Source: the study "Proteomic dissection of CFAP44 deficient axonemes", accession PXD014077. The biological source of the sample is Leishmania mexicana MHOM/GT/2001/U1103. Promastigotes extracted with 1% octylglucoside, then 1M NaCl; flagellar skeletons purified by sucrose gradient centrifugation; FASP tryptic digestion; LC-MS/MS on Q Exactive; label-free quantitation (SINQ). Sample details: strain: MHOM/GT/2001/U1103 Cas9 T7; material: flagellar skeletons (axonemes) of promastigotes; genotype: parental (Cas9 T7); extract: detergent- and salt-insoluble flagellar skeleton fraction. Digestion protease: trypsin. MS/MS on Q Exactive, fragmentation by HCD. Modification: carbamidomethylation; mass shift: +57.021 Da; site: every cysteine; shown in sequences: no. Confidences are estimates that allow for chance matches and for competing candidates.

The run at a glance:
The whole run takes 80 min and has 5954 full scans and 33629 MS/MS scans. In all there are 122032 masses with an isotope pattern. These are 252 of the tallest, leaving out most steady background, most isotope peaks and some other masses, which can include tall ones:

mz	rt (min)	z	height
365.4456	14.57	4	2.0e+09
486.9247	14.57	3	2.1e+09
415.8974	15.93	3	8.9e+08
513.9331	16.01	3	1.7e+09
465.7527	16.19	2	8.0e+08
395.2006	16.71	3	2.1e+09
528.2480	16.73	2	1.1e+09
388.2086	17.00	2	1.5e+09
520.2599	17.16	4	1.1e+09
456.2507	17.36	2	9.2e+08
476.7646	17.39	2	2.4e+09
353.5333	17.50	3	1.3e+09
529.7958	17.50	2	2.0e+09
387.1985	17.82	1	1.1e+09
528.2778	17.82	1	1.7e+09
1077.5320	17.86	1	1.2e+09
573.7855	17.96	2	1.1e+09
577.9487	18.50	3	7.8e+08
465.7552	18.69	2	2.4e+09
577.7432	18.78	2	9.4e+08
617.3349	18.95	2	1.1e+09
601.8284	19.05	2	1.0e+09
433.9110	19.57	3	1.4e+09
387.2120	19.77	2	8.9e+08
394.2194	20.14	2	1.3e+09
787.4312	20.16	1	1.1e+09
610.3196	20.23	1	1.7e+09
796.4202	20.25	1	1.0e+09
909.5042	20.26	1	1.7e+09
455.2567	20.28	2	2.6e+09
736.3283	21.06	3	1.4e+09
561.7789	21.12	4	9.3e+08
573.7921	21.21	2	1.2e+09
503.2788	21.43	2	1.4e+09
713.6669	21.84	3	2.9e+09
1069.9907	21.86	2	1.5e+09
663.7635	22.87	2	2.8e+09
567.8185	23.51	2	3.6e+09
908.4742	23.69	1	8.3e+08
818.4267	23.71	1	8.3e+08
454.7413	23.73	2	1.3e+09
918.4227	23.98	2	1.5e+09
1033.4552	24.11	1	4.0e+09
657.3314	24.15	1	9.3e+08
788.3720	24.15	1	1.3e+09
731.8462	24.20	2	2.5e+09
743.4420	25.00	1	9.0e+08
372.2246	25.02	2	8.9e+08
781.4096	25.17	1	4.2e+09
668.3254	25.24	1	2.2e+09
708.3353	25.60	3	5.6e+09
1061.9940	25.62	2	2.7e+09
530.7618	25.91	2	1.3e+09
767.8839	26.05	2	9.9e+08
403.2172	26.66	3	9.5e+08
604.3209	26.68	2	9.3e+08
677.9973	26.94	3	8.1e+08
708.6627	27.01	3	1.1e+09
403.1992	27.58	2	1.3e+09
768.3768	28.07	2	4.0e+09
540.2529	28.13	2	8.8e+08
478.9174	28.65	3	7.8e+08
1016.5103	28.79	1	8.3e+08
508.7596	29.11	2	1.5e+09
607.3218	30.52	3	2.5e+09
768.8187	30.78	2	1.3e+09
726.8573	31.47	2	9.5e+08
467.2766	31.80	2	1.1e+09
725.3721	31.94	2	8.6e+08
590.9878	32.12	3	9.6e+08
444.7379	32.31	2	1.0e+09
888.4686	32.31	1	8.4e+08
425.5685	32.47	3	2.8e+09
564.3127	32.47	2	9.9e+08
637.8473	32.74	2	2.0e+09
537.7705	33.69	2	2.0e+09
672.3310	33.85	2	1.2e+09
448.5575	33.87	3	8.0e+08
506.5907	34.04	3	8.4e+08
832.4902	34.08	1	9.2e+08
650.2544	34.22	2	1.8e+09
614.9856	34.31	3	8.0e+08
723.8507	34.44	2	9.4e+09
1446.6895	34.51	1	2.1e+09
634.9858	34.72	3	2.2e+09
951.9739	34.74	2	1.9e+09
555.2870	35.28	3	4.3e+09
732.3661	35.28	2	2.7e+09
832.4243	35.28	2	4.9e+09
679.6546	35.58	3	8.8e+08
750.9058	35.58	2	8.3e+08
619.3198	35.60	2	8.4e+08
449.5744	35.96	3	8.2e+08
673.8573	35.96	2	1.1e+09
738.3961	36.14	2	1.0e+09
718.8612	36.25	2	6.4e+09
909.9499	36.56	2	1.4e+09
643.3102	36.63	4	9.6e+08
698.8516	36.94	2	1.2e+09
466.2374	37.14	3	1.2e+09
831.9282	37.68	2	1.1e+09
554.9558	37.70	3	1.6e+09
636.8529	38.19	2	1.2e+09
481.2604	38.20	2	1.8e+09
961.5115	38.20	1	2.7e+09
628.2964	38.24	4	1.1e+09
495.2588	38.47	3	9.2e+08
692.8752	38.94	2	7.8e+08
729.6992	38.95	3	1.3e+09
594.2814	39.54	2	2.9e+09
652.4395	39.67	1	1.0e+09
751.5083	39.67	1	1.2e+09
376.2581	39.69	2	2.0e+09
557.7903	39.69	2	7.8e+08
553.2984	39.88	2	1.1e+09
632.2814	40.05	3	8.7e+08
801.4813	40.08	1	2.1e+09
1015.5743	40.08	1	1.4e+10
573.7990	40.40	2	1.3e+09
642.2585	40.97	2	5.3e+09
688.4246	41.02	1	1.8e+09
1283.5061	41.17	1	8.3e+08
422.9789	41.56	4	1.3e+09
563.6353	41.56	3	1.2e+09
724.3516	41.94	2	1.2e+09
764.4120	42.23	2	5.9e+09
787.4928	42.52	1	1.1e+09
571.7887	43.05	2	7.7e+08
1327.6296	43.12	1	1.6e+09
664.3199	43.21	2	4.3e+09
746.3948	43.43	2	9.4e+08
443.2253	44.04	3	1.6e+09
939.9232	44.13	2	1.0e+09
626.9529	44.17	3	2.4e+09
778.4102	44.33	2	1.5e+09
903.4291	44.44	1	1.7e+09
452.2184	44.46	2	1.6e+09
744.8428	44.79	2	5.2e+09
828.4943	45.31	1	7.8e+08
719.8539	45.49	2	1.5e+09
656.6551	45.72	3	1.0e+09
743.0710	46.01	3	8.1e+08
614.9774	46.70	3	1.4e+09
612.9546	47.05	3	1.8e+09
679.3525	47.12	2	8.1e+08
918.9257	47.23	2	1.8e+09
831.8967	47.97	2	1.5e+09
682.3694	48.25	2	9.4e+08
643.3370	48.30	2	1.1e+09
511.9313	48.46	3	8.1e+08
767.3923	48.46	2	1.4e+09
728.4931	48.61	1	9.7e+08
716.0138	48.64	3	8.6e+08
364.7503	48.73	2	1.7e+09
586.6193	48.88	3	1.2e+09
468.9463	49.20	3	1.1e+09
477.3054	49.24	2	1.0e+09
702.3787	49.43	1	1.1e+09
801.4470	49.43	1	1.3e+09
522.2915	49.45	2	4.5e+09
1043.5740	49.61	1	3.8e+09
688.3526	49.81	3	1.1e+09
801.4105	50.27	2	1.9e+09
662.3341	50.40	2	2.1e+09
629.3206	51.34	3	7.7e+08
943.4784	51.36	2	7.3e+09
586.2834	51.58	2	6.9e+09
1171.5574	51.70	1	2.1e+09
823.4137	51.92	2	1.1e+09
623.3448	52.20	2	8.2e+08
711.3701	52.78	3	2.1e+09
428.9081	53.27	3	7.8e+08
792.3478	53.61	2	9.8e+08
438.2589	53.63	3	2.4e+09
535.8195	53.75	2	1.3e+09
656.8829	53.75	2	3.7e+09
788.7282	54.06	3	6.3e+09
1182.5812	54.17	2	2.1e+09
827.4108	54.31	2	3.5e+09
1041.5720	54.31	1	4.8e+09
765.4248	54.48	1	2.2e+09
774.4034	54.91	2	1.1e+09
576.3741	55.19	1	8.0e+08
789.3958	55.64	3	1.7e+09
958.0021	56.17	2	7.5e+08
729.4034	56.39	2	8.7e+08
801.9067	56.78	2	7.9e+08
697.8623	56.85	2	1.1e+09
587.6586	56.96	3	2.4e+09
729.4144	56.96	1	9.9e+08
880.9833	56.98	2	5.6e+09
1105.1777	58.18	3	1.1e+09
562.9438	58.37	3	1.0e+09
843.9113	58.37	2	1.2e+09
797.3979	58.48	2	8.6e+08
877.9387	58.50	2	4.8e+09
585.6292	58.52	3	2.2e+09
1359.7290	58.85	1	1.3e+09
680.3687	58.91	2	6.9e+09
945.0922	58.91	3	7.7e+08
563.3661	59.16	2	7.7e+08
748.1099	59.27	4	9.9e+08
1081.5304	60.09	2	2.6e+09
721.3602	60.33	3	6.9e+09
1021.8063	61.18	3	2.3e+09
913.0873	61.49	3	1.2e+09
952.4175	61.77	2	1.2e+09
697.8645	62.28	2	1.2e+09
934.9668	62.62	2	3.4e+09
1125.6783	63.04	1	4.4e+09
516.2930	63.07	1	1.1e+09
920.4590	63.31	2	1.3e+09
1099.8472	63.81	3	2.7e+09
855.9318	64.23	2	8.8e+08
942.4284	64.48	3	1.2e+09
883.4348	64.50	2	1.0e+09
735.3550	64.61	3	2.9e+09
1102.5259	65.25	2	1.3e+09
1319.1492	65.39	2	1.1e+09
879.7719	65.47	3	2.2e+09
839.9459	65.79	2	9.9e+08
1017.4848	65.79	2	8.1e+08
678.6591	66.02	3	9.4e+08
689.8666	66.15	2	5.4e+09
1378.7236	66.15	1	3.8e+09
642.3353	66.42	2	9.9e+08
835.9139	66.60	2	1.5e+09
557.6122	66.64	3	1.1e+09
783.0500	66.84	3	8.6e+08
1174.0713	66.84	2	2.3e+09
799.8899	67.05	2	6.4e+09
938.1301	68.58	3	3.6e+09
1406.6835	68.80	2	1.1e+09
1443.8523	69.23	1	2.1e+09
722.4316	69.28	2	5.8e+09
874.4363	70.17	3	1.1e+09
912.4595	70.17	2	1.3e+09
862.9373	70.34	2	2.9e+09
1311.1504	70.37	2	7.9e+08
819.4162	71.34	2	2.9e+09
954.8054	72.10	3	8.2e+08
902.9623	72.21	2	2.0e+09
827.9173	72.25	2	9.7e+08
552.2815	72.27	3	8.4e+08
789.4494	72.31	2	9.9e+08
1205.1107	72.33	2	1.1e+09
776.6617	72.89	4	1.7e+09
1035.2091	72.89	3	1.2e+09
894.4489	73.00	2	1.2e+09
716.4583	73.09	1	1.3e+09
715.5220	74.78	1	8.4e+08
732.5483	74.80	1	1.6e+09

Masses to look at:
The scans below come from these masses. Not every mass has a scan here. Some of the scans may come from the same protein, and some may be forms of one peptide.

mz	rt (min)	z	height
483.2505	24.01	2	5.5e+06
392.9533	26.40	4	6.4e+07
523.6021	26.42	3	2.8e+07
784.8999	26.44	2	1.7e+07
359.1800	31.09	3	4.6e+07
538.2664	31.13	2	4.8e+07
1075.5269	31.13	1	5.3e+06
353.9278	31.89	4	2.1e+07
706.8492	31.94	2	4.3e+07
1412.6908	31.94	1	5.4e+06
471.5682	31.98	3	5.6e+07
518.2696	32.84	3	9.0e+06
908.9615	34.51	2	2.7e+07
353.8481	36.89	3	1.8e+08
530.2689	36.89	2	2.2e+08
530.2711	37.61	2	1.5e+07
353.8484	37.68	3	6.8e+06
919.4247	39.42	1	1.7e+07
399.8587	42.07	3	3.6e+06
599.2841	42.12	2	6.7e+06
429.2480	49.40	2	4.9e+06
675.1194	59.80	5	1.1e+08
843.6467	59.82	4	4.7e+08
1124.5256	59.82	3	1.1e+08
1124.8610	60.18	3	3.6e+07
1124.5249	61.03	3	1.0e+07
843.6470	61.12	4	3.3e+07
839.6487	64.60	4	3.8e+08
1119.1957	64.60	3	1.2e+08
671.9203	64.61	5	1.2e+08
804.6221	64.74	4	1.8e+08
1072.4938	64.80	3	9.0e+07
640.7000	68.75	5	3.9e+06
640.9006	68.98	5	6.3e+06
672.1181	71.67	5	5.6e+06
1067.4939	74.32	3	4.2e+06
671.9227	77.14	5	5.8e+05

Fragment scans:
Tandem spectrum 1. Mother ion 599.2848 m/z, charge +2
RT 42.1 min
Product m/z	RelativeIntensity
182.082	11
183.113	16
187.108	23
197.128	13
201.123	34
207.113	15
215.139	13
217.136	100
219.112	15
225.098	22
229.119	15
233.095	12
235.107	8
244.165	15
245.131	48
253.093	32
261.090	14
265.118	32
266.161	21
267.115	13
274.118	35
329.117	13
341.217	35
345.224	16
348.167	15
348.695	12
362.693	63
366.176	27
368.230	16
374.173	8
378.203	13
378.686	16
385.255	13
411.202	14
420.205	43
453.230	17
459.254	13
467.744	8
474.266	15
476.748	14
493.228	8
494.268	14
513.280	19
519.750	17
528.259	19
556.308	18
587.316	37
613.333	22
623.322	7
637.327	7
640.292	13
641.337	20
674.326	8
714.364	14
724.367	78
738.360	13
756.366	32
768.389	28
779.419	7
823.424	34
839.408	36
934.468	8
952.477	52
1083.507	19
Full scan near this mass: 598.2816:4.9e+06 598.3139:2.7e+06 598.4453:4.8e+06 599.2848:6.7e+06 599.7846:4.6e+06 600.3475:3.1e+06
Sequence: IDHKFDLM[+15.9949]Y, probability 99%
Fragment assignments:
182.082 → y1
329.117 → y2
229.119 → b2
366.176 → b3
494.268 → b4
641.337 → b5
756.366 → b6
378.686 → b6++
265.118 → y2-CH4SO
378.203 → y3-CH4SO
493.228 → y4-CH4SO
640.292 → y5-CH4SO
768.389 → y6-CH4SO
348.167 → b3-H2O
623.322 → b5-H2O
738.360 → b6-H2O
201.123 → a2

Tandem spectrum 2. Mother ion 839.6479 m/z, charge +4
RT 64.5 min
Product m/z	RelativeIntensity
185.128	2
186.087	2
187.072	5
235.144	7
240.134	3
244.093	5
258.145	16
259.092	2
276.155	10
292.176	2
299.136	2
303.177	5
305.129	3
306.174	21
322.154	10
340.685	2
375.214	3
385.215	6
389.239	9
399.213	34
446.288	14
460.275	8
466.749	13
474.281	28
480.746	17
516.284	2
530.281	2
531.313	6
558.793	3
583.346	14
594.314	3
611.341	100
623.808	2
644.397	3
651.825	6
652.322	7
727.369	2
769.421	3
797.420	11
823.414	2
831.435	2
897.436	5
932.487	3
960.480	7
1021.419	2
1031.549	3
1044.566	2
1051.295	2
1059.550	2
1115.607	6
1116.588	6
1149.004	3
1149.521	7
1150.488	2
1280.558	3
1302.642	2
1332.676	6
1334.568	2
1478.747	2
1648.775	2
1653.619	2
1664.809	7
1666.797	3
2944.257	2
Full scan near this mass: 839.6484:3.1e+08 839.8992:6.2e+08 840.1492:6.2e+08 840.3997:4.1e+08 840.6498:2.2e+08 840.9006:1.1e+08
Sequence: RAFVHWYVGEGMEEGEFSEAREDLAALEK, probability 99%
Fragment assignments:
276.155 → y2
389.239 → y3
460.275 → y4
531.313 → y5
644.397 → y6
1044.566 → y9
1115.607 → y10
1478.747 → y13
1664.809 → y15
897.436 → y16++
1149.004 → y21++
375.214 → b3
474.281 → b4
611.341 → b5
306.174 → b5++
797.420 → b6
399.213 → b6++
960.480 → b7
480.746 → b7++
1059.550 → b8
530.281 → b8++
558.793 → b9++
1302.642 → b11
651.825 → b11++
258.145 → y2-H2O
594.314 → b5-NH3
446.288 → a4
583.346 → a5
769.421 → a6
932.487 → a7
185.128 → internal LA
187.072 → internal GE
244.093 → internal GEG
259.092 → internal EE
652.322 → b11++ isotope

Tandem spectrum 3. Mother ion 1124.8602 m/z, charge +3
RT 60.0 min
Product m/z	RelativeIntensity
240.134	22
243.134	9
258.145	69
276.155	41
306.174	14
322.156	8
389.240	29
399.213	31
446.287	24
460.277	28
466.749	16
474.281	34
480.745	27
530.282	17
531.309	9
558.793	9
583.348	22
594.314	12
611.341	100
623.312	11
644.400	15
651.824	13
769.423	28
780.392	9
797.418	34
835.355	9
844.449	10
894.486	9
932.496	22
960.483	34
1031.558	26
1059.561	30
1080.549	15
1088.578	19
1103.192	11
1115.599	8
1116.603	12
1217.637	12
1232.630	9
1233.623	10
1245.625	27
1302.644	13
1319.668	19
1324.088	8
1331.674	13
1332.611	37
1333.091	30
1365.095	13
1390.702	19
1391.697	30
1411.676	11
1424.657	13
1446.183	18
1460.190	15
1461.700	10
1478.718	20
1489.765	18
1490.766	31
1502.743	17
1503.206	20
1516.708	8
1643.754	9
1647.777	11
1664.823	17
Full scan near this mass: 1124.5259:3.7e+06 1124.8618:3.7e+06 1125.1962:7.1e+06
Sequence: RAFVHWYVGEGM[+15.9949]EEGEFSEAREDLAALEK selected as M+1, probability 90%
Fragment assignments:
276.155 → y2
389.240 → y3
460.277 → y4
531.309 → y5
644.400 → y6
1115.599 → y10
1331.674 → y12
1664.823 → y15
474.281 → b4
611.341 → b5
306.174 → b5++
797.418 → b6
399.213 → b6++
960.483 → b7
480.745 → b7++
1059.561 → b8
530.282 → b8++
558.793 → b9++
1245.625 → b10
623.312 → b10++
1302.644 → b11
651.824 → b11++
258.145 → y2-H2O
1461.700 → y13-NH3
1647.777 → y15-NH3
594.314 → b5-NH3
780.392 → b6-NH3
1643.754 → b14-CH4SO
446.287 → a4
583.348 → a5
769.423 → a6
1031.558 → a8
1103.192 → precursor-CH4SO+++
243.134 → internal LE
1116.603 → y10 isotope

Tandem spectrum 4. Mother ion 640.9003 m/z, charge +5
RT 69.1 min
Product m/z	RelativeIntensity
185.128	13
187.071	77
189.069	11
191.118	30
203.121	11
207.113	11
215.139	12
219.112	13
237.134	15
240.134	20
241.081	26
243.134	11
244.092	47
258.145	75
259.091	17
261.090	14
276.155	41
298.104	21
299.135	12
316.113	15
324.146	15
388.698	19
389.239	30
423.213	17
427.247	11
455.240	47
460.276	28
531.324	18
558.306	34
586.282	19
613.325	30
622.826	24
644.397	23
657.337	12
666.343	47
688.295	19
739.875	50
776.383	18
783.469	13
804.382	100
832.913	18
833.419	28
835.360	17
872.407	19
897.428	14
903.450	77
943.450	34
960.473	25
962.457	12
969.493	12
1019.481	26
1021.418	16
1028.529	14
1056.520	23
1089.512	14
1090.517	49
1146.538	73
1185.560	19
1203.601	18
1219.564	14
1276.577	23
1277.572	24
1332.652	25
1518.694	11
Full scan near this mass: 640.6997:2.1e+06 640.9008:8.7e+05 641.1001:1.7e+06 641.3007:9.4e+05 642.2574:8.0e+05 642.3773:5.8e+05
Sequence: AFVHWYVGEGMEEGEFSEAREDLAALEK selected as M+1, probability 99%
Fragment assignments:
276.155 → y2
389.239 → y3
460.276 → y4
644.397 → y6
558.306 → y10++
622.826 → y11++
666.343 → y12++
739.875 → y13++
832.913 → y15++
897.428 → y16++
219.112 → b2
455.240 → b4
804.382 → b6
903.450 → b7
960.473 → b8
1089.512 → b9
1146.538 → b10
1277.572 → b11
258.145 → y2-H2O
657.337 → y12-H2O++
191.118 → a2
427.247 → a4
776.383 → a6
185.128 → internal LA
187.071 → internal GE
189.069 → internal GM
215.139 → internal LE-CO
237.134 → internal VH
241.081 → internal EE-H2O
243.134 → internal LE
244.092 → internal GEG
259.091 → internal EE
261.090 → internal ME
298.104 → internal EEG-H2O
316.113 → internal EEG
324.146 → internal HW
423.213 → internal VHW
833.419 → y15++ isotope
1090.517 → b9 isotope

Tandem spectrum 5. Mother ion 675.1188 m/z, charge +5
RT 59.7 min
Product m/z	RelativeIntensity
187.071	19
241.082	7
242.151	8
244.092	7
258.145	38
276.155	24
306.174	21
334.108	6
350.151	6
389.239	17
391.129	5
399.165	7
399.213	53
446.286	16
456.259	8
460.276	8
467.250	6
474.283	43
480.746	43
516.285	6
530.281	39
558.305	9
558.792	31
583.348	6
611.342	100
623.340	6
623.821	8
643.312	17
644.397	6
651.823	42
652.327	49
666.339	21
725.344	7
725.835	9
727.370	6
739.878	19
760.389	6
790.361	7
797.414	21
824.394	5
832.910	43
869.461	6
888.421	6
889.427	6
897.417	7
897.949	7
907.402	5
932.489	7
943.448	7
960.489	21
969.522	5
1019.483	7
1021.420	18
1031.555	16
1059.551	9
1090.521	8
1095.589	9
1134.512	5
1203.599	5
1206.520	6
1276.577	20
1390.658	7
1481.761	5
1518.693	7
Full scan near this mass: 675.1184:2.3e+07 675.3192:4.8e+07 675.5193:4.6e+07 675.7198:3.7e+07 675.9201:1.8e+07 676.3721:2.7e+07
Compared with scan 2, this peptide measures about 16.00 Da heavier. Shared peaks include that scan's b8, b8++, b9++, b11++, y2, y3, y4 and y6.
Sequence: RAFVHWYVGEGM[+15.9949]EEGEFSEAREDLAALEK, probability 99%
Fragment assignments:
276.155 → y2
389.239 → y3
460.276 → y4
644.397 → y6
558.305 → y10++
666.339 → y12++
739.878 → y13++
832.910 → y15++
474.283 → b4
611.342 → b5
306.174 → b5++
797.414 → b6
399.213 → b6++
960.489 → b7
480.746 → b7++
1059.551 → b8
530.281 → b8++
558.792 → b9++
651.823 → b11++
725.344 → b12++
258.145 → y2-H2O
824.394 → y15-NH3++
888.421 → y16-H2O++
943.448 → b7-NH3
643.312 → b11-NH3++
446.286 → a4
583.348 → a5
932.489 → a7
1031.555 → a8
187.071 → internal GE
244.092 → internal GEG
334.108 → internal EGM[+15.9949]
350.151 → internal WY
391.129 → internal GEGM[+15.9949]
652.327 → b11++ isotope

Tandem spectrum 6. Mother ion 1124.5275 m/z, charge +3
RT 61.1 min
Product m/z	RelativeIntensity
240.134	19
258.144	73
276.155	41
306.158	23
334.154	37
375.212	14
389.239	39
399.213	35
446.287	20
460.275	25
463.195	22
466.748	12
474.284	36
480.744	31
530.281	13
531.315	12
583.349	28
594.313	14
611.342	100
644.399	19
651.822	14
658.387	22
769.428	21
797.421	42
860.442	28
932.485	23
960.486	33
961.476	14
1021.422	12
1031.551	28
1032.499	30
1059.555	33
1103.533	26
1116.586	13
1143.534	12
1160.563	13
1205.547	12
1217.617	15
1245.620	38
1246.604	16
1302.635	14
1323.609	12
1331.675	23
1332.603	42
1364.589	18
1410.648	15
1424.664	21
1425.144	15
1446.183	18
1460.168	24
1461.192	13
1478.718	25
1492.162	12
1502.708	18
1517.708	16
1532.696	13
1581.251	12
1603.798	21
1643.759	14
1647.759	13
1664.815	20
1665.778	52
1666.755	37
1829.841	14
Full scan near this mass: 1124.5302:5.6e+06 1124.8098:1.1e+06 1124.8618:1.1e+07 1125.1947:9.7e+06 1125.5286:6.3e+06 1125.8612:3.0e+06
The same neutral mass as scan 5, in a different charge state. Recurring here: that scan's b7++, b8, b8++, b11++, y2, y3, y4 and y6.
Sequence: RAFVHWYVGEGM[+15.9949]EEGEFSEAREDLAALEK, probability 99%
Fragment assignments:
276.155 → y2
389.239 → y3
460.275 → y4
531.315 → y5
644.399 → y6
1331.675 → y12
1664.815 → y15
375.212 → b3
474.284 → b4
611.342 → b5
797.421 → b6
399.213 → b6++
960.486 → b7
480.744 → b7++
1059.555 → b8
530.281 → b8++
1116.586 → b9
1245.620 → b10
1302.635 → b11
651.822 → b11++
1364.589 → b23++
1492.162 → b26++
258.144 → y2-H2O
594.313 → b5-NH3
1643.759 → b14-CH4SO
446.287 → a4
583.349 → a5
769.428 → a6
932.485 → a7
1031.551 → a8
1217.617 → a10

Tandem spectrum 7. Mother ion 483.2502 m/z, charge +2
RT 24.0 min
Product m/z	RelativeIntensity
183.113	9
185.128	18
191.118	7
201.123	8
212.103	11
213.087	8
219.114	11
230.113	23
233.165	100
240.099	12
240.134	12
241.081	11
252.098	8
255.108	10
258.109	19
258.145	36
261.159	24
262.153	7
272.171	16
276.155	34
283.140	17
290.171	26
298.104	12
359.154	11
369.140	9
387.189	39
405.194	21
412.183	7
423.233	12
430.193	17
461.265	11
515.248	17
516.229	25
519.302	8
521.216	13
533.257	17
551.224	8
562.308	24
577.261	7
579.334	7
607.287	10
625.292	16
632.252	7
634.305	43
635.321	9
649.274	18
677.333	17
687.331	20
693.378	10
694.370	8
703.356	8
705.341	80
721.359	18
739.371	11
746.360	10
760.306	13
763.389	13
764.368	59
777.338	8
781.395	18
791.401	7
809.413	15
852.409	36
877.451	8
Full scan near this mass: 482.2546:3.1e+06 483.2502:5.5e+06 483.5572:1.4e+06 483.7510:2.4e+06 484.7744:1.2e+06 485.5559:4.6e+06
Sequence: LFATQEEK, probability 99%
Fragment assignments:
276.155 → y2
405.194 → y3
533.257 → y4
634.305 → y5
705.341 → y6
852.409 → y7
261.159 → b2
258.145 → y2-H2O
387.189 → y3-H2O
515.248 → y4-H2O
516.229 → y4-NH3
687.331 → y6-H2O
233.165 → a2
191.118 → internal FA-CO
212.103 → internal TQ-H2O
219.114 → internal FA
230.113 → internal TQ
240.099 → internal QE-H2O
258.109 → internal QE
359.154 → internal TQE
430.193 → internal ATQE

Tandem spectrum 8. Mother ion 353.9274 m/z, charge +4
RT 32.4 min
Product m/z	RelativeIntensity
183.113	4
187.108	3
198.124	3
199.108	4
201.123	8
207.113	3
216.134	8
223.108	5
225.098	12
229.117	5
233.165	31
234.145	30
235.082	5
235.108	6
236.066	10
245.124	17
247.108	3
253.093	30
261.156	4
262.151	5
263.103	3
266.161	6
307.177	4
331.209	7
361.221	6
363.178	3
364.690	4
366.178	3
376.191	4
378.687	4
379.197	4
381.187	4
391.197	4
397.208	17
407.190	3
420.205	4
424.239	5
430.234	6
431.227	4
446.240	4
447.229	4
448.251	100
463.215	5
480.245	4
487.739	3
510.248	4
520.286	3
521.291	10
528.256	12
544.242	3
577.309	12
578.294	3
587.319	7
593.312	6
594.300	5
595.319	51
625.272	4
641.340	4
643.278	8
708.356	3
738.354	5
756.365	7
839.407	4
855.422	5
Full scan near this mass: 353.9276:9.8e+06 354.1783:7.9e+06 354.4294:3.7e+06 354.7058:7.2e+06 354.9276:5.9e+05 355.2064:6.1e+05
Relative to scan 1, the neutral mass is about 215.13 Da heavier. The peaks in common include that scan's b2, b3, b5, b6 and b6++. Moved by the same mass: that scan's y1 to 397.208 (y3 here), y2 to 544.242 (y4 here).
Sequence: IDHKFDLM[+15.9949]YSK, probability 99%
Fragment assignments:
234.145 → y2
397.208 → y3
199.108 → y3++
544.242 → y4
229.117 → b2
366.178 → b3
641.340 → b5
756.365 → b6
378.687 → b6++
216.134 → y2-H2O
379.197 → y3-H2O
480.245 → y4-CH4SO
708.356 → y6-CH4SO
855.422 → y7-CH4SO
738.354 → b6-H2O
201.123 → a2

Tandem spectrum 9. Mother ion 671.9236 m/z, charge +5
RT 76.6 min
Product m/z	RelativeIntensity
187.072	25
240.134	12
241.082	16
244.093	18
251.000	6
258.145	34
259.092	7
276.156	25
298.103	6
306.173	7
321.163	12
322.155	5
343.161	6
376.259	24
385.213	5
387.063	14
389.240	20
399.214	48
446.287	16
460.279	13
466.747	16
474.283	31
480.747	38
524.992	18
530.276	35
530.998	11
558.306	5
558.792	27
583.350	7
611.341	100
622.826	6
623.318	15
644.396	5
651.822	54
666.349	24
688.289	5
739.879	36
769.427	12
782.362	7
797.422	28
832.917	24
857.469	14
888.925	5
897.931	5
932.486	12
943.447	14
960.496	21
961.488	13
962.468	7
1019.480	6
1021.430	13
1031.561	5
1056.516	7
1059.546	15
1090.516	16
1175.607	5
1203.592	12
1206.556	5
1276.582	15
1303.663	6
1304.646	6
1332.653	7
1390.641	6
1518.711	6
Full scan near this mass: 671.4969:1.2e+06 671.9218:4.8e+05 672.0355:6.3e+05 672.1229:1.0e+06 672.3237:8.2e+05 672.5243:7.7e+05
Same neutral mass as scan 2, in a different charge state, but 12 min later. Shared peaks include scan 2's b8, b8++, b9++, b11++, y2, y3, y4 and y6.
Sequence: RAFVHWYVGEGMEEGEFSEAREDLAALEK, probability 99%
Fragment assignments:
276.156 → y2
389.240 → y3
460.279 → y4
644.396 → y6
558.306 → y10++
622.826 → y11++
666.349 → y12++
739.879 → y13++
832.917 → y15++
474.283 → b4
611.341 → b5
306.173 → b5++
797.422 → b6
399.214 → b6++
960.496 → b7
480.747 → b7++
1059.546 → b8
530.276 → b8++
558.792 → b9++
623.318 → b10++
651.822 → b11++
258.145 → y2-H2O
888.925 → y16-NH3++
943.447 → b7-NH3
446.287 → a4
583.350 → a5
769.427 → a6
932.486 → a7
1031.561 → a8
187.072 → internal GE
241.082 → internal EE-H2O
244.093 → internal GEG
259.092 → internal EE
343.161 → internal VGEG

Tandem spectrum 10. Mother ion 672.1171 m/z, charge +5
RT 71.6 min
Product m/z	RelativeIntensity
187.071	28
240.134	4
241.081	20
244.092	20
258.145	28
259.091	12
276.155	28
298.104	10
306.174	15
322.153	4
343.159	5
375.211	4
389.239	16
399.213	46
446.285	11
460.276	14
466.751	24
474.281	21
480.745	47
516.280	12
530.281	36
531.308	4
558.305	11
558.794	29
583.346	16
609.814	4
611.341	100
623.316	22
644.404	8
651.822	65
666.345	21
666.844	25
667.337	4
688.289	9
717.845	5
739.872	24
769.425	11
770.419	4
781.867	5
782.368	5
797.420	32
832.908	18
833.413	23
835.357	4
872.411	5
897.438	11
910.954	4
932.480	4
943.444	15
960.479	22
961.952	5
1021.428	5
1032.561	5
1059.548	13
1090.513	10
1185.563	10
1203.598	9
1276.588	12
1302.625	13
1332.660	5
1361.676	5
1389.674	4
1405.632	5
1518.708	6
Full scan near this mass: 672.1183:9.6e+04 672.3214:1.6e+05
Sequence: RAFVHWYVGEGMEEGEFSEAREDLAALEK selected as M+1, probability 90%
Fragment assignments:
276.155 → y2
389.239 → y3
460.276 → y4
531.308 → y5
644.404 → y6
558.305 → y10++
666.345 → y12++
739.872 → y13++
832.908 → y15++
897.438 → y16++
961.952 → y17++
375.211 → b3
474.281 → b4
611.341 → b5
306.174 → b5++
797.420 → b6
399.213 → b6++
960.479 → b7
480.745 → b7++
1059.548 → b8
530.281 → b8++
558.794 → b9++
623.316 → b10++
1302.625 → b11
651.822 → b11++
781.867 → b13++
258.145 → y2-H2O
943.444 → b7-NH3
446.285 → a4
583.346 → a5
769.425 → a6
187.071 → internal GE
241.081 → internal EE-H2O
244.092 → internal GEG
259.091 → internal EE
343.159 → internal VGEG
666.844 → y12++ isotope
782.368 → b13++ isotope
833.413 → y15++ isotope

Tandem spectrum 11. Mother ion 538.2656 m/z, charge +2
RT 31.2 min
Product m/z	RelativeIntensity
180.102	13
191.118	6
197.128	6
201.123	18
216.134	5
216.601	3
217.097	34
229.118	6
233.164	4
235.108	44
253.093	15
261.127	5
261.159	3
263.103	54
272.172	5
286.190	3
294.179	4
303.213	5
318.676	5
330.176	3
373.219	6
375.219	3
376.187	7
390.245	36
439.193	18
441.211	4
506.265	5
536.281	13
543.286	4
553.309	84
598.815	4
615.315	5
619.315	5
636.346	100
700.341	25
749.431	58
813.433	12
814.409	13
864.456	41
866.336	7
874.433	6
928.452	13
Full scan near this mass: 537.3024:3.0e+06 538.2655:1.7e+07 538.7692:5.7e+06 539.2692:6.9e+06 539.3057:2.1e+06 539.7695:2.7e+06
Sequence: FDLM[+15.9949]YSKR, probability 99%
Fragment assignments:
303.213 → y2
390.245 → y3
553.309 → y4
700.341 → y5
813.433 → y6
928.452 → y7
263.103 → b2
376.187 → b3
286.190 → y2-NH3
373.219 → y3-NH3
536.281 → y4-NH3
636.346 → y5-CH4SO
749.431 → y6-CH4SO
864.456 → y7-CH4SO
235.108 → a2
506.265 → precursor-CH4SO++
201.123 → internal DL-CO
216.134 → internal SK
229.118 → internal DL
261.127 → internal LM[+15.9949]

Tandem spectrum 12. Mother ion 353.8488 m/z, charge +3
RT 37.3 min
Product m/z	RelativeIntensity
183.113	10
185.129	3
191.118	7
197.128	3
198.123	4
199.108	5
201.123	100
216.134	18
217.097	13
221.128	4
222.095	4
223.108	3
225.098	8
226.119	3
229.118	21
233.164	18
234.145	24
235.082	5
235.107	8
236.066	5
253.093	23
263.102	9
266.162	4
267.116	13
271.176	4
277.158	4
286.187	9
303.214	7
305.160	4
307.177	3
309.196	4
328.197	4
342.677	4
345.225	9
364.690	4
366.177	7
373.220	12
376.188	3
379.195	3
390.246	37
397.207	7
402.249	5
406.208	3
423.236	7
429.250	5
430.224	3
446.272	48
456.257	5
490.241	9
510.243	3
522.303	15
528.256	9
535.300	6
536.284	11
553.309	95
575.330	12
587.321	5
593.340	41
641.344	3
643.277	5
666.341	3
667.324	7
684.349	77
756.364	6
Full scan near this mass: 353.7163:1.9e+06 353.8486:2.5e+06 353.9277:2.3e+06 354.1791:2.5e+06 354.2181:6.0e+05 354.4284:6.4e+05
Relative to scan 11, the neutral mass is about 15.99 Da lighter. The peaks in common include scan 11's b2, b3, y2, y3 and y4. Moved by the same mass: that scan's y5 to 684.349.
Sequence: FDLMYSKR, probability 99%
Fragment assignments:
303.214 → y2
390.246 → y3
553.309 → y4
277.158 → y4++
684.349 → y5
342.677 → y5++
263.102 → b2
376.188 → b3
286.187 → y2-NH3
373.220 → y3-NH3
535.300 → y4-H2O
536.284 → y4-NH3
666.341 → y5-H2O
667.324 → y5-NH3
235.107 → a2
379.195 → internal YSK

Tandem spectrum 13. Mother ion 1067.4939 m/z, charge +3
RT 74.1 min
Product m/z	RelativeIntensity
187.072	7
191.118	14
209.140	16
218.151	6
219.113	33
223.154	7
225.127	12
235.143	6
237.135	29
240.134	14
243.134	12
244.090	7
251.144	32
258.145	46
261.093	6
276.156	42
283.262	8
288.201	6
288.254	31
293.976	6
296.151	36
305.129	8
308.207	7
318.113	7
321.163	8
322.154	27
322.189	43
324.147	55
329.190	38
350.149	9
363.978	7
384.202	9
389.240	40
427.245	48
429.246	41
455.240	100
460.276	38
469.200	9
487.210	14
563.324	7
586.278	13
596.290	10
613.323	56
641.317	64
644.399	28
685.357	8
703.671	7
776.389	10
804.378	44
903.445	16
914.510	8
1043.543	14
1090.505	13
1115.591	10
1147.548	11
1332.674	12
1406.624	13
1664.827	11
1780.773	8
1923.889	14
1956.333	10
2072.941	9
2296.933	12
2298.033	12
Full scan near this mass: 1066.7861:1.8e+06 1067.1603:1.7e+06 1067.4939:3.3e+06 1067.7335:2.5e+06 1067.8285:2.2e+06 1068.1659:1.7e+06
Sequence: AFVHWYVGEGMEEGEFSEAREDLAALEK selected as M+1, probability 35%
Fragment assignments:
276.156 → y2
389.240 → y3
460.276 → y4
644.399 → y6
1115.591 → y10
1664.827 → y15
219.113 → b2
455.240 → b4
641.317 → b5
321.163 → b5++
804.378 → b6
903.445 → b7
1406.624 → b12
258.145 → y2-H2O
191.118 → a2
427.245 → a4
613.323 → a5
776.389 → a6
318.113 → internal EGM
384.202 → internal FVH
487.210 → internal HWY
586.278 → internal VHWY

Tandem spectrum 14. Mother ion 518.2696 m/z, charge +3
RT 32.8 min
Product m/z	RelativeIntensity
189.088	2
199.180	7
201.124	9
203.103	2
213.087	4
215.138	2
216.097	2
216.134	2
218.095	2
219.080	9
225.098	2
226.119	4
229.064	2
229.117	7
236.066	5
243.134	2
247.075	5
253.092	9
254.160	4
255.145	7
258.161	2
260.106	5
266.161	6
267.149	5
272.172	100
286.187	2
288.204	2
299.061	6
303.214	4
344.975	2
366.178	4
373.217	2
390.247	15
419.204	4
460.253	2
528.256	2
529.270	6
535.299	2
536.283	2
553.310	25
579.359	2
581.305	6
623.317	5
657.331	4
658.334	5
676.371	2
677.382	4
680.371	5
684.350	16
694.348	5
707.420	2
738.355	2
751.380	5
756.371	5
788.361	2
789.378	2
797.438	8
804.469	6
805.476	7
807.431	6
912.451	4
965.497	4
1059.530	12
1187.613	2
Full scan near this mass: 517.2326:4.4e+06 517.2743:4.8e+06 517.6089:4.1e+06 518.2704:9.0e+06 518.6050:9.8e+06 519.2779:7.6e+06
Against scan 12, the neutral mass is about 493.26 Da heavier. Shared peaks include that scan's y2, y3, y4 and y5. Moved by the same mass: that scan's b2 to 756.371 (b6 here).
Sequence: IDHKFDLMYSKR, probability 99%
Fragment assignments:
303.214 → y2
390.247 → y3
553.310 → y4
684.350 → y5
797.438 → y6
912.451 → y7
1059.530 → y8
1187.613 → y9
229.117 → b2
366.178 → b3
756.371 → b6
286.187 → y2-NH3
373.217 → y3-NH3
535.299 → y4-H2O
536.283 → y4-NH3
738.355 → b6-H2O
201.124 → a2
528.256 → internal DHKF

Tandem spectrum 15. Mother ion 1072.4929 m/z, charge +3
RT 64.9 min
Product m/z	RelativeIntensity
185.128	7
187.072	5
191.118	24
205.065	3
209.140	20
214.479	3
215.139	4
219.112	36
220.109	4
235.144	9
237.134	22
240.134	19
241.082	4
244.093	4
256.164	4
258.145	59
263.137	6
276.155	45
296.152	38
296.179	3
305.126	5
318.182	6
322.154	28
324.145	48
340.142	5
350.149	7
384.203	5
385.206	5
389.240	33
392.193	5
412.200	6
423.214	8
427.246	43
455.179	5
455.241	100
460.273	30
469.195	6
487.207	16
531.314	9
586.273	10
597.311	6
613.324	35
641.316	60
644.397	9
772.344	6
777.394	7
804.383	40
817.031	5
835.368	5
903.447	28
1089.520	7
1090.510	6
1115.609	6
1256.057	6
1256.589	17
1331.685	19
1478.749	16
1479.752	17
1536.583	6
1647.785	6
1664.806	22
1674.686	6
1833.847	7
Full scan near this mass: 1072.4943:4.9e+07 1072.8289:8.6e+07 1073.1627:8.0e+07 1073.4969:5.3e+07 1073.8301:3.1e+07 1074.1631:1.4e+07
Relative to scan 5, this peptide measures about 156.10 Da lighter. Shared peaks include that scan's y2, y3, y4 and y6. Moved by the same mass: that scan's b4 to 318.182 (b3 here), b5 to 455.241 (b4 here), b6 to 641.316 (b5 here), b7 to 804.383 (b6 here), b8 to 903.447 (b7 here).
Sequence: AFVHWYVGEGM[+15.9949]EEGEFSEAREDLAALEK, probability 99%
Fragment assignments:
276.155 → y2
389.240 → y3
460.273 → y4
531.314 → y5
644.397 → y6
1115.609 → y10
1331.685 → y12
1478.749 → y13
1664.806 → y15
219.112 → b2
318.182 → b3
455.241 → b4
641.316 → b5
804.383 → b6
903.447 → b7
1089.520 → b9
258.145 → y2-H2O
1647.785 → y15-NH3
191.118 → a2
427.246 → a4
613.324 → a5
185.128 → internal LA
187.072 → internal GE
205.065 → internal GM[+15.9949]
209.140 → internal VH-CO
235.144 → internal YV-CO
237.134 → internal VH
244.093 → internal GEG
256.164 → internal LAA
263.137 → internal YV
296.152 → internal HW-CO
322.154 → internal WY-CO
324.145 → internal HW
350.149 → internal WY
384.203 → internal FVH
385.206 → internal AALE
423.214 → internal VHW
487.207 → internal HWY
586.273 → internal VHWY
1479.752 → y13 isotope

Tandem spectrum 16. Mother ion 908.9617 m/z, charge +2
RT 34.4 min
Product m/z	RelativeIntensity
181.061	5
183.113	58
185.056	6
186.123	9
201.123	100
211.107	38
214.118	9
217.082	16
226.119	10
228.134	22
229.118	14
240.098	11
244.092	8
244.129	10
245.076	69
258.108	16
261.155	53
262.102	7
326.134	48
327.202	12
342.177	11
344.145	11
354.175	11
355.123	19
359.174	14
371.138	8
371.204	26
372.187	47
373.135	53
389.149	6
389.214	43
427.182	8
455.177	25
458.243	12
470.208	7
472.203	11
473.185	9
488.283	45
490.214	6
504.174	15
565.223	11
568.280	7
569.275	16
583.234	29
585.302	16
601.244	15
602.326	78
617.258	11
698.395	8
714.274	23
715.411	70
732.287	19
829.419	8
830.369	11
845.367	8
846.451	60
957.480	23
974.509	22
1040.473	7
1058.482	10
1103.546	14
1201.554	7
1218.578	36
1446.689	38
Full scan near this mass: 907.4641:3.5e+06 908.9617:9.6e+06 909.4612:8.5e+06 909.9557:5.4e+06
Sequence: unidentified

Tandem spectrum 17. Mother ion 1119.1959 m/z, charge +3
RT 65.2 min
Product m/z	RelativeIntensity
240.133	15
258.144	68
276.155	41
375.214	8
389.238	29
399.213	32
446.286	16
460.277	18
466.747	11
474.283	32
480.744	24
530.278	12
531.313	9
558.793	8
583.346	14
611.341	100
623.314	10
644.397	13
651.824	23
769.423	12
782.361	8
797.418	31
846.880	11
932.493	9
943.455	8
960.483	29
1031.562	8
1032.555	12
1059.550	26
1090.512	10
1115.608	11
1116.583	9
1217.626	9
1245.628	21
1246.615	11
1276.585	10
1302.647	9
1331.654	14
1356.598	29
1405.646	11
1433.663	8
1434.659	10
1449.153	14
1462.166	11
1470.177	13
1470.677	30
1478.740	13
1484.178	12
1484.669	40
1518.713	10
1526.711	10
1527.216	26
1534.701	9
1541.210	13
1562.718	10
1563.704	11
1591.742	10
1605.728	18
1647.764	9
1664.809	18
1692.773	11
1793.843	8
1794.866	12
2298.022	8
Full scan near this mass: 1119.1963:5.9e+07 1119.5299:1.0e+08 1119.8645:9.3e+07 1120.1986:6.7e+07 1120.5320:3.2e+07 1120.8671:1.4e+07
Same neutral mass as scan 2, at another charge. The peaks in common include scan 2's y2, y3, y4, y5, y6, y10, y13 and y15.
Sequence: RAFVHWYVGEGMEEGEFSEAREDLAALEK, probability 99%
Fragment assignments:
276.155 → y2
389.238 → y3
460.277 → y4
531.313 → y5
644.397 → y6
1115.608 → y10
1478.740 → y13
1664.809 → y15
1793.843 → y16
375.214 → b3
474.283 → b4
611.341 → b5
797.418 → b6
399.213 → b6++
960.483 → b7
480.744 → b7++
1059.550 → b8
530.278 → b8++
1116.583 → b9
558.793 → b9++
1245.628 → b10
623.314 → b10++
1302.647 → b11
651.824 → b11++
1433.663 → b12
1562.718 → b13
1356.598 → b23++
1484.178 → b26++
258.144 → y2-H2O
1647.764 → y15-NH3
1591.742 → y28-NH3++
943.455 → b7-NH3
446.286 → a4
583.346 → a5
769.423 → a6
932.493 → a7
1031.562 → a8
1217.626 → a10
1434.659 → b12 isotope
1484.669 → b26++ isotope

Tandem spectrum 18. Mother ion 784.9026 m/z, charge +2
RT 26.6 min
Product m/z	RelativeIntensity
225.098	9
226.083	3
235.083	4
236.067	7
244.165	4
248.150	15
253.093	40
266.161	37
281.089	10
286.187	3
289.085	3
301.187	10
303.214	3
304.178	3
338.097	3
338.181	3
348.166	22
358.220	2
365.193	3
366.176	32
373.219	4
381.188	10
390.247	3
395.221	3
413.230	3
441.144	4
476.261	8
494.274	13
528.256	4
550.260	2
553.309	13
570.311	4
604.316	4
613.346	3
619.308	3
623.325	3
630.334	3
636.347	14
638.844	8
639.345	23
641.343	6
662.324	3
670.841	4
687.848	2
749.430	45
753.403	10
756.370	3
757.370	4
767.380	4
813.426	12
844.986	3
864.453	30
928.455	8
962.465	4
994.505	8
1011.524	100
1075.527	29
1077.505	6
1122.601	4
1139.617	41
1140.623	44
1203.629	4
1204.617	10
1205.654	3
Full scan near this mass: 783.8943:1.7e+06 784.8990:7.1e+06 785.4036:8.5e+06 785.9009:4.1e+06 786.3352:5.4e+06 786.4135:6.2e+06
Against scan 14, the neutral mass is about 16.00 Da heavier. Recurring here: that scan's b3, b6, y2, y3 and y4. Moved by the same mass: scan 14's y6 to 813.426, y7 to 928.455, y8 to 1075.527, y9 to 1203.629.
Sequence: IDHKFDLM[+15.9949]YSKR, probability 99%
Fragment assignments:
303.214 → y2
390.247 → y3
553.309 → y4
813.426 → y6
928.455 → y7
1075.527 → y8
1203.629 → y9
670.841 → y10++
366.176 → b3
494.274 → b4
641.343 → b5
756.370 → b6
286.187 → y2-NH3
373.219 → y3-NH3
636.347 → y5-CH4SO
749.430 → y6-CH4SO
864.453 → y7-CH4SO
1011.524 → y8-CH4SO
1139.617 → y9-CH4SO
638.844 → y10-CH4SO++
662.324 → y10-NH3++
348.166 → b3-H2O
476.261 → b4-H2O
623.325 → b5-H2O
338.181 → a3
613.346 → a5
381.188 → internal DHK
413.230 → internal HKF
528.256 → internal DHKF
1140.623 → y9-CH4SO isotope

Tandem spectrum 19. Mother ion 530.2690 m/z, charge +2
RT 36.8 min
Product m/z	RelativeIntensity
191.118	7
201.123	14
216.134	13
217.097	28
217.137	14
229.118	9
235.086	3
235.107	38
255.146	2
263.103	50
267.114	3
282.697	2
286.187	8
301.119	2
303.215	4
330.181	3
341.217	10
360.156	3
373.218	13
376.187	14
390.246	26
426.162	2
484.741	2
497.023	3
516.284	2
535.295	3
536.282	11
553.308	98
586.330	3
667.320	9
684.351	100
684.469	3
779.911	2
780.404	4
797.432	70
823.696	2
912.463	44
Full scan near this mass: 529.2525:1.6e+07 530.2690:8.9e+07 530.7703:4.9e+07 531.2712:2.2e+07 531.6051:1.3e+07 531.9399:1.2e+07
Same neutral mass as scan 12, at another charge. The peaks in common include scan 12's b2, b3, y2, y3, y4 and y5.
Sequence: FDLMYSKR, probability 99%
Fragment assignments:
303.215 → y2
390.246 → y3
553.308 → y4
684.351 → y5
797.432 → y6
912.463 → y7
263.103 → b2
376.187 → b3
286.187 → y2-NH3
373.218 → y3-NH3
535.295 → y4-H2O
536.282 → y4-NH3
667.320 → y5-NH3
780.404 → y6-NH3
235.107 → a2
201.123 → internal DL-CO
216.134 → internal SK
229.118 → internal DL
360.156 → internal DLM

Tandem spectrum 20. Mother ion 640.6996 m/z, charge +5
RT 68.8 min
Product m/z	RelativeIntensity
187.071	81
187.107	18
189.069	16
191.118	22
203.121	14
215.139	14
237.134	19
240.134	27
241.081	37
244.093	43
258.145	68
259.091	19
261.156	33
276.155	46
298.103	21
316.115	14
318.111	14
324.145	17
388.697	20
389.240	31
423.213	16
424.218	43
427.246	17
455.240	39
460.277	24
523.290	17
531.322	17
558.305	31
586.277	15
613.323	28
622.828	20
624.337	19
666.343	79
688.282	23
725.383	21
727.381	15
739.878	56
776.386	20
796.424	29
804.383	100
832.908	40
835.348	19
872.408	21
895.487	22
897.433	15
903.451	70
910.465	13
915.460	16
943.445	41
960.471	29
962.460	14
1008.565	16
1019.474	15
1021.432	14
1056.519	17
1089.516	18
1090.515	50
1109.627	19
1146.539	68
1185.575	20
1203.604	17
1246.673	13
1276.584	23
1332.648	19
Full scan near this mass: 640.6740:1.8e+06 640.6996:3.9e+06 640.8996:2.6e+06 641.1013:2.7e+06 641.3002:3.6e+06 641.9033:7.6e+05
Relative to scan 15, this peptide measures about 16.00 Da lighter. The peaks in common include that scan's b4, b6, b7, b9, y2, y3 and y4.
Sequence: AFVHWYVGEGMEEGEFSEAREDLAALEK, probability 99%
Fragment assignments:
276.155 → y2
389.240 → y3
460.277 → y4
558.305 → y10++
622.828 → y11++
666.343 → y12++
739.878 → y13++
832.908 → y15++
897.433 → y16++
455.240 → b4
804.383 → b6
903.451 → b7
960.471 → b8
1089.516 → b9
1146.539 → b10
258.145 → y2-H2O
191.118 → a2
427.246 → a4
776.386 → a6
187.071 → internal GE
189.069 → internal GM
237.134 → internal VH
241.081 → internal EE-H2O
244.093 → internal GEG
259.091 → internal EE
298.103 → internal EEG-H2O
316.115 → internal EEG
318.111 → internal EGM
324.145 → internal HW
423.213 → internal VHW
586.277 → internal VHWY

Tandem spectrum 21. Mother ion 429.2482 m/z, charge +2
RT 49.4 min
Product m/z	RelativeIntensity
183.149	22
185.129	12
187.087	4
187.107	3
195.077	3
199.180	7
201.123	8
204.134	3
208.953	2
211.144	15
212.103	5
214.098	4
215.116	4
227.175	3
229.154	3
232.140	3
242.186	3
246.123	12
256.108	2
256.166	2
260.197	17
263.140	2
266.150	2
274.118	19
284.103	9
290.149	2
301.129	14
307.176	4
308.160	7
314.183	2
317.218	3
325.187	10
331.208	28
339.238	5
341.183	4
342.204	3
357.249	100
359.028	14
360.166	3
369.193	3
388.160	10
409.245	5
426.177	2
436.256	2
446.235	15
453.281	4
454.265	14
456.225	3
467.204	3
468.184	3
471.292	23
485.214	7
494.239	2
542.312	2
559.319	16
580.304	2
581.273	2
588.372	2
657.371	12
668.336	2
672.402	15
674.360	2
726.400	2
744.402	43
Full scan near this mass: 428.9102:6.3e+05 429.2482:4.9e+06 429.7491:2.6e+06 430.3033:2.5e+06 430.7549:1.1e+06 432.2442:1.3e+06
Sequence: ISWNPLK, probability 99%
Fragment assignments:
260.197 → y2
357.249 → y3
471.292 → y4
657.371 → y5
744.402 → y6
201.123 → b2
242.186 → y2-H2O
339.238 → y3-H2O
453.281 → y4-H2O
454.265 → y4-NH3
369.193 → b3-H2O
581.273 → b5-NH3
183.149 → internal PL-CO
211.144 → internal PL
212.103 → internal NP
246.123 → internal SW-CO
256.108 → internal SW-H2O
274.118 → internal SW
301.129 → internal WN
325.187 → internal NPL
388.160 → internal SWN
485.214 → internal SWNP

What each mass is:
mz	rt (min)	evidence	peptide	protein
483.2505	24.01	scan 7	LFATQEEK	Membrane insertase YidC/Oxa/ALB C-terminal domain-containing protein (E9ANQ7)
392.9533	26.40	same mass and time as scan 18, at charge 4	IDHKFDLM[+15.9949]YSKR	Tubulin alpha chain (E9AP62)
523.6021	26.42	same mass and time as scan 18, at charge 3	IDHKFDLM[+15.9949]YSKR	Tubulin alpha chain (E9AP62)
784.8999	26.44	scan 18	IDHKFDLM[+15.9949]YSKR	Tubulin alpha chain (E9AP62)
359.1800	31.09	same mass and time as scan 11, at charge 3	FDLM[+15.9949]YSKR	Tubulin alpha chain (E9AP62)
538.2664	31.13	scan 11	FDLM[+15.9949]YSKR	Tubulin alpha chain (E9AP62)
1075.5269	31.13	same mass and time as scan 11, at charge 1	FDLM[+15.9949]YSKR	Tubulin alpha chain (E9AP62)
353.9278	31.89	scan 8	IDHKFDLM[+15.9949]YSK	Tubulin alpha chain (E9AP62)
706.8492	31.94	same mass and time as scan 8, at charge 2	IDHKFDLM[+15.9949]YSK	Tubulin alpha chain (E9AP62)
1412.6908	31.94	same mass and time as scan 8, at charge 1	IDHKFDLM[+15.9949]YSK	Tubulin alpha chain (E9AP62)
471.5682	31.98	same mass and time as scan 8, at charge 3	IDHKFDLM[+15.9949]YSK	Tubulin alpha chain (E9AP62)
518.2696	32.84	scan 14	IDHKFDLMYSKR	Tubulin alpha chain (E9AP62)
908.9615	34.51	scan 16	unknown	-
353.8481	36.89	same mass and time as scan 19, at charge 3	FDLMYSKR	Tubulin alpha chain (E9AP62)
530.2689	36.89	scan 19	FDLMYSKR	Tubulin alpha chain (E9AP62)
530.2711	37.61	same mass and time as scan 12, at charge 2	FDLMYSKR	Tubulin alpha chain (E9AP62)
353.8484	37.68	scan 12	FDLMYSKR	Tubulin alpha chain (E9AP62)
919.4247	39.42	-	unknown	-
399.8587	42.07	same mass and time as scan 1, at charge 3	IDHKFDLM[+15.9949]Y	Tubulin alpha chain (E9AP62)
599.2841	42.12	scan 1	IDHKFDLM[+15.9949]Y	Tubulin alpha chain (E9AP62)
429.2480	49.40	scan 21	ISWNPLK	Membrane insertase YidC/Oxa/ALB C-terminal domain-containing protein (E9ANQ7)
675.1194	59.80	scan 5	RAFVHWYVGEGM[+15.9949]EEGEFSEAREDLAALEK	Tubulin alpha chain (E9AP62)
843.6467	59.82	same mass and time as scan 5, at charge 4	RAFVHWYVGEGM[+15.9949]EEGEFSEAREDLAALEK	Tubulin alpha chain (E9AP62)
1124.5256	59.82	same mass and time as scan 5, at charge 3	RAFVHWYVGEGM[+15.9949]EEGEFSEAREDLAALEK	Tubulin alpha chain (E9AP62)
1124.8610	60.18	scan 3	RAFVHWYVGEGM[+15.9949]EEGEFSEAREDLAALEK selected as M+1	Tubulin alpha chain (E9AP62)
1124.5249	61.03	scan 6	RAFVHWYVGEGM[+15.9949]EEGEFSEAREDLAALEK	Tubulin alpha chain (E9AP62)
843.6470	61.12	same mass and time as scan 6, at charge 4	RAFVHWYVGEGM[+15.9949]EEGEFSEAREDLAALEK	Tubulin alpha chain (E9AP62)
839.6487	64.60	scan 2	RAFVHWYVGEGMEEGEFSEAREDLAALEK	Tubulin alpha chain (E9AP62)
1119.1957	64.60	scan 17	RAFVHWYVGEGMEEGEFSEAREDLAALEK	Tubulin alpha chain (E9AP62)
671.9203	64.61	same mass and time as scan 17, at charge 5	RAFVHWYVGEGMEEGEFSEAREDLAALEK	Tubulin alpha chain (E9AP62)
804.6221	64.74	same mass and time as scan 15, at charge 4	AFVHWYVGEGM[+15.9949]EEGEFSEAREDLAALEK	Tubulin alpha chain (E9AP62)
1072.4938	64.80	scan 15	AFVHWYVGEGM[+15.9949]EEGEFSEAREDLAALEK	Tubulin alpha chain (E9AP62)
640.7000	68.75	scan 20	AFVHWYVGEGMEEGEFSEAREDLAALEK	Tubulin alpha chain (E9AP62)
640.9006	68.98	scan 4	AFVHWYVGEGMEEGEFSEAREDLAALEK selected as M+1	Tubulin alpha chain (E9AP62)
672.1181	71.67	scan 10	RAFVHWYVGEGMEEGEFSEAREDLAALEK selected as M+1	Tubulin alpha chain (E9AP62)
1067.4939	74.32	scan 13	AFVHWYVGEGMEEGEFSEAREDLAALEK selected as M+1 (only a guess)	Tubulin alpha chain (E9AP62), if the peptide is right
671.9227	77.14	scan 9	RAFVHWYVGEGMEEGEFSEAREDLAALEK	Tubulin alpha chain (E9AP62)

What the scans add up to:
- Scans 1, 2, 3, 4, 5, 6, 8, 9, 10, 11, 12, 14, 15, 17, 18, 19 and 20: 6 peptides of Tubulin alpha chain (LMXM_13_0280, E9AP62). These scans cover residues 488-527 of its 548 residues. Scan 13 may belong here too.
- Scans 7 and 21: 2 peptides of Membrane insertase YidC/Oxa/ALB C-terminal domain-containing protein (LMXM_11_1180, E9ANQ7). These scans cover residues 76-82 and 396-403 of its 445 residues.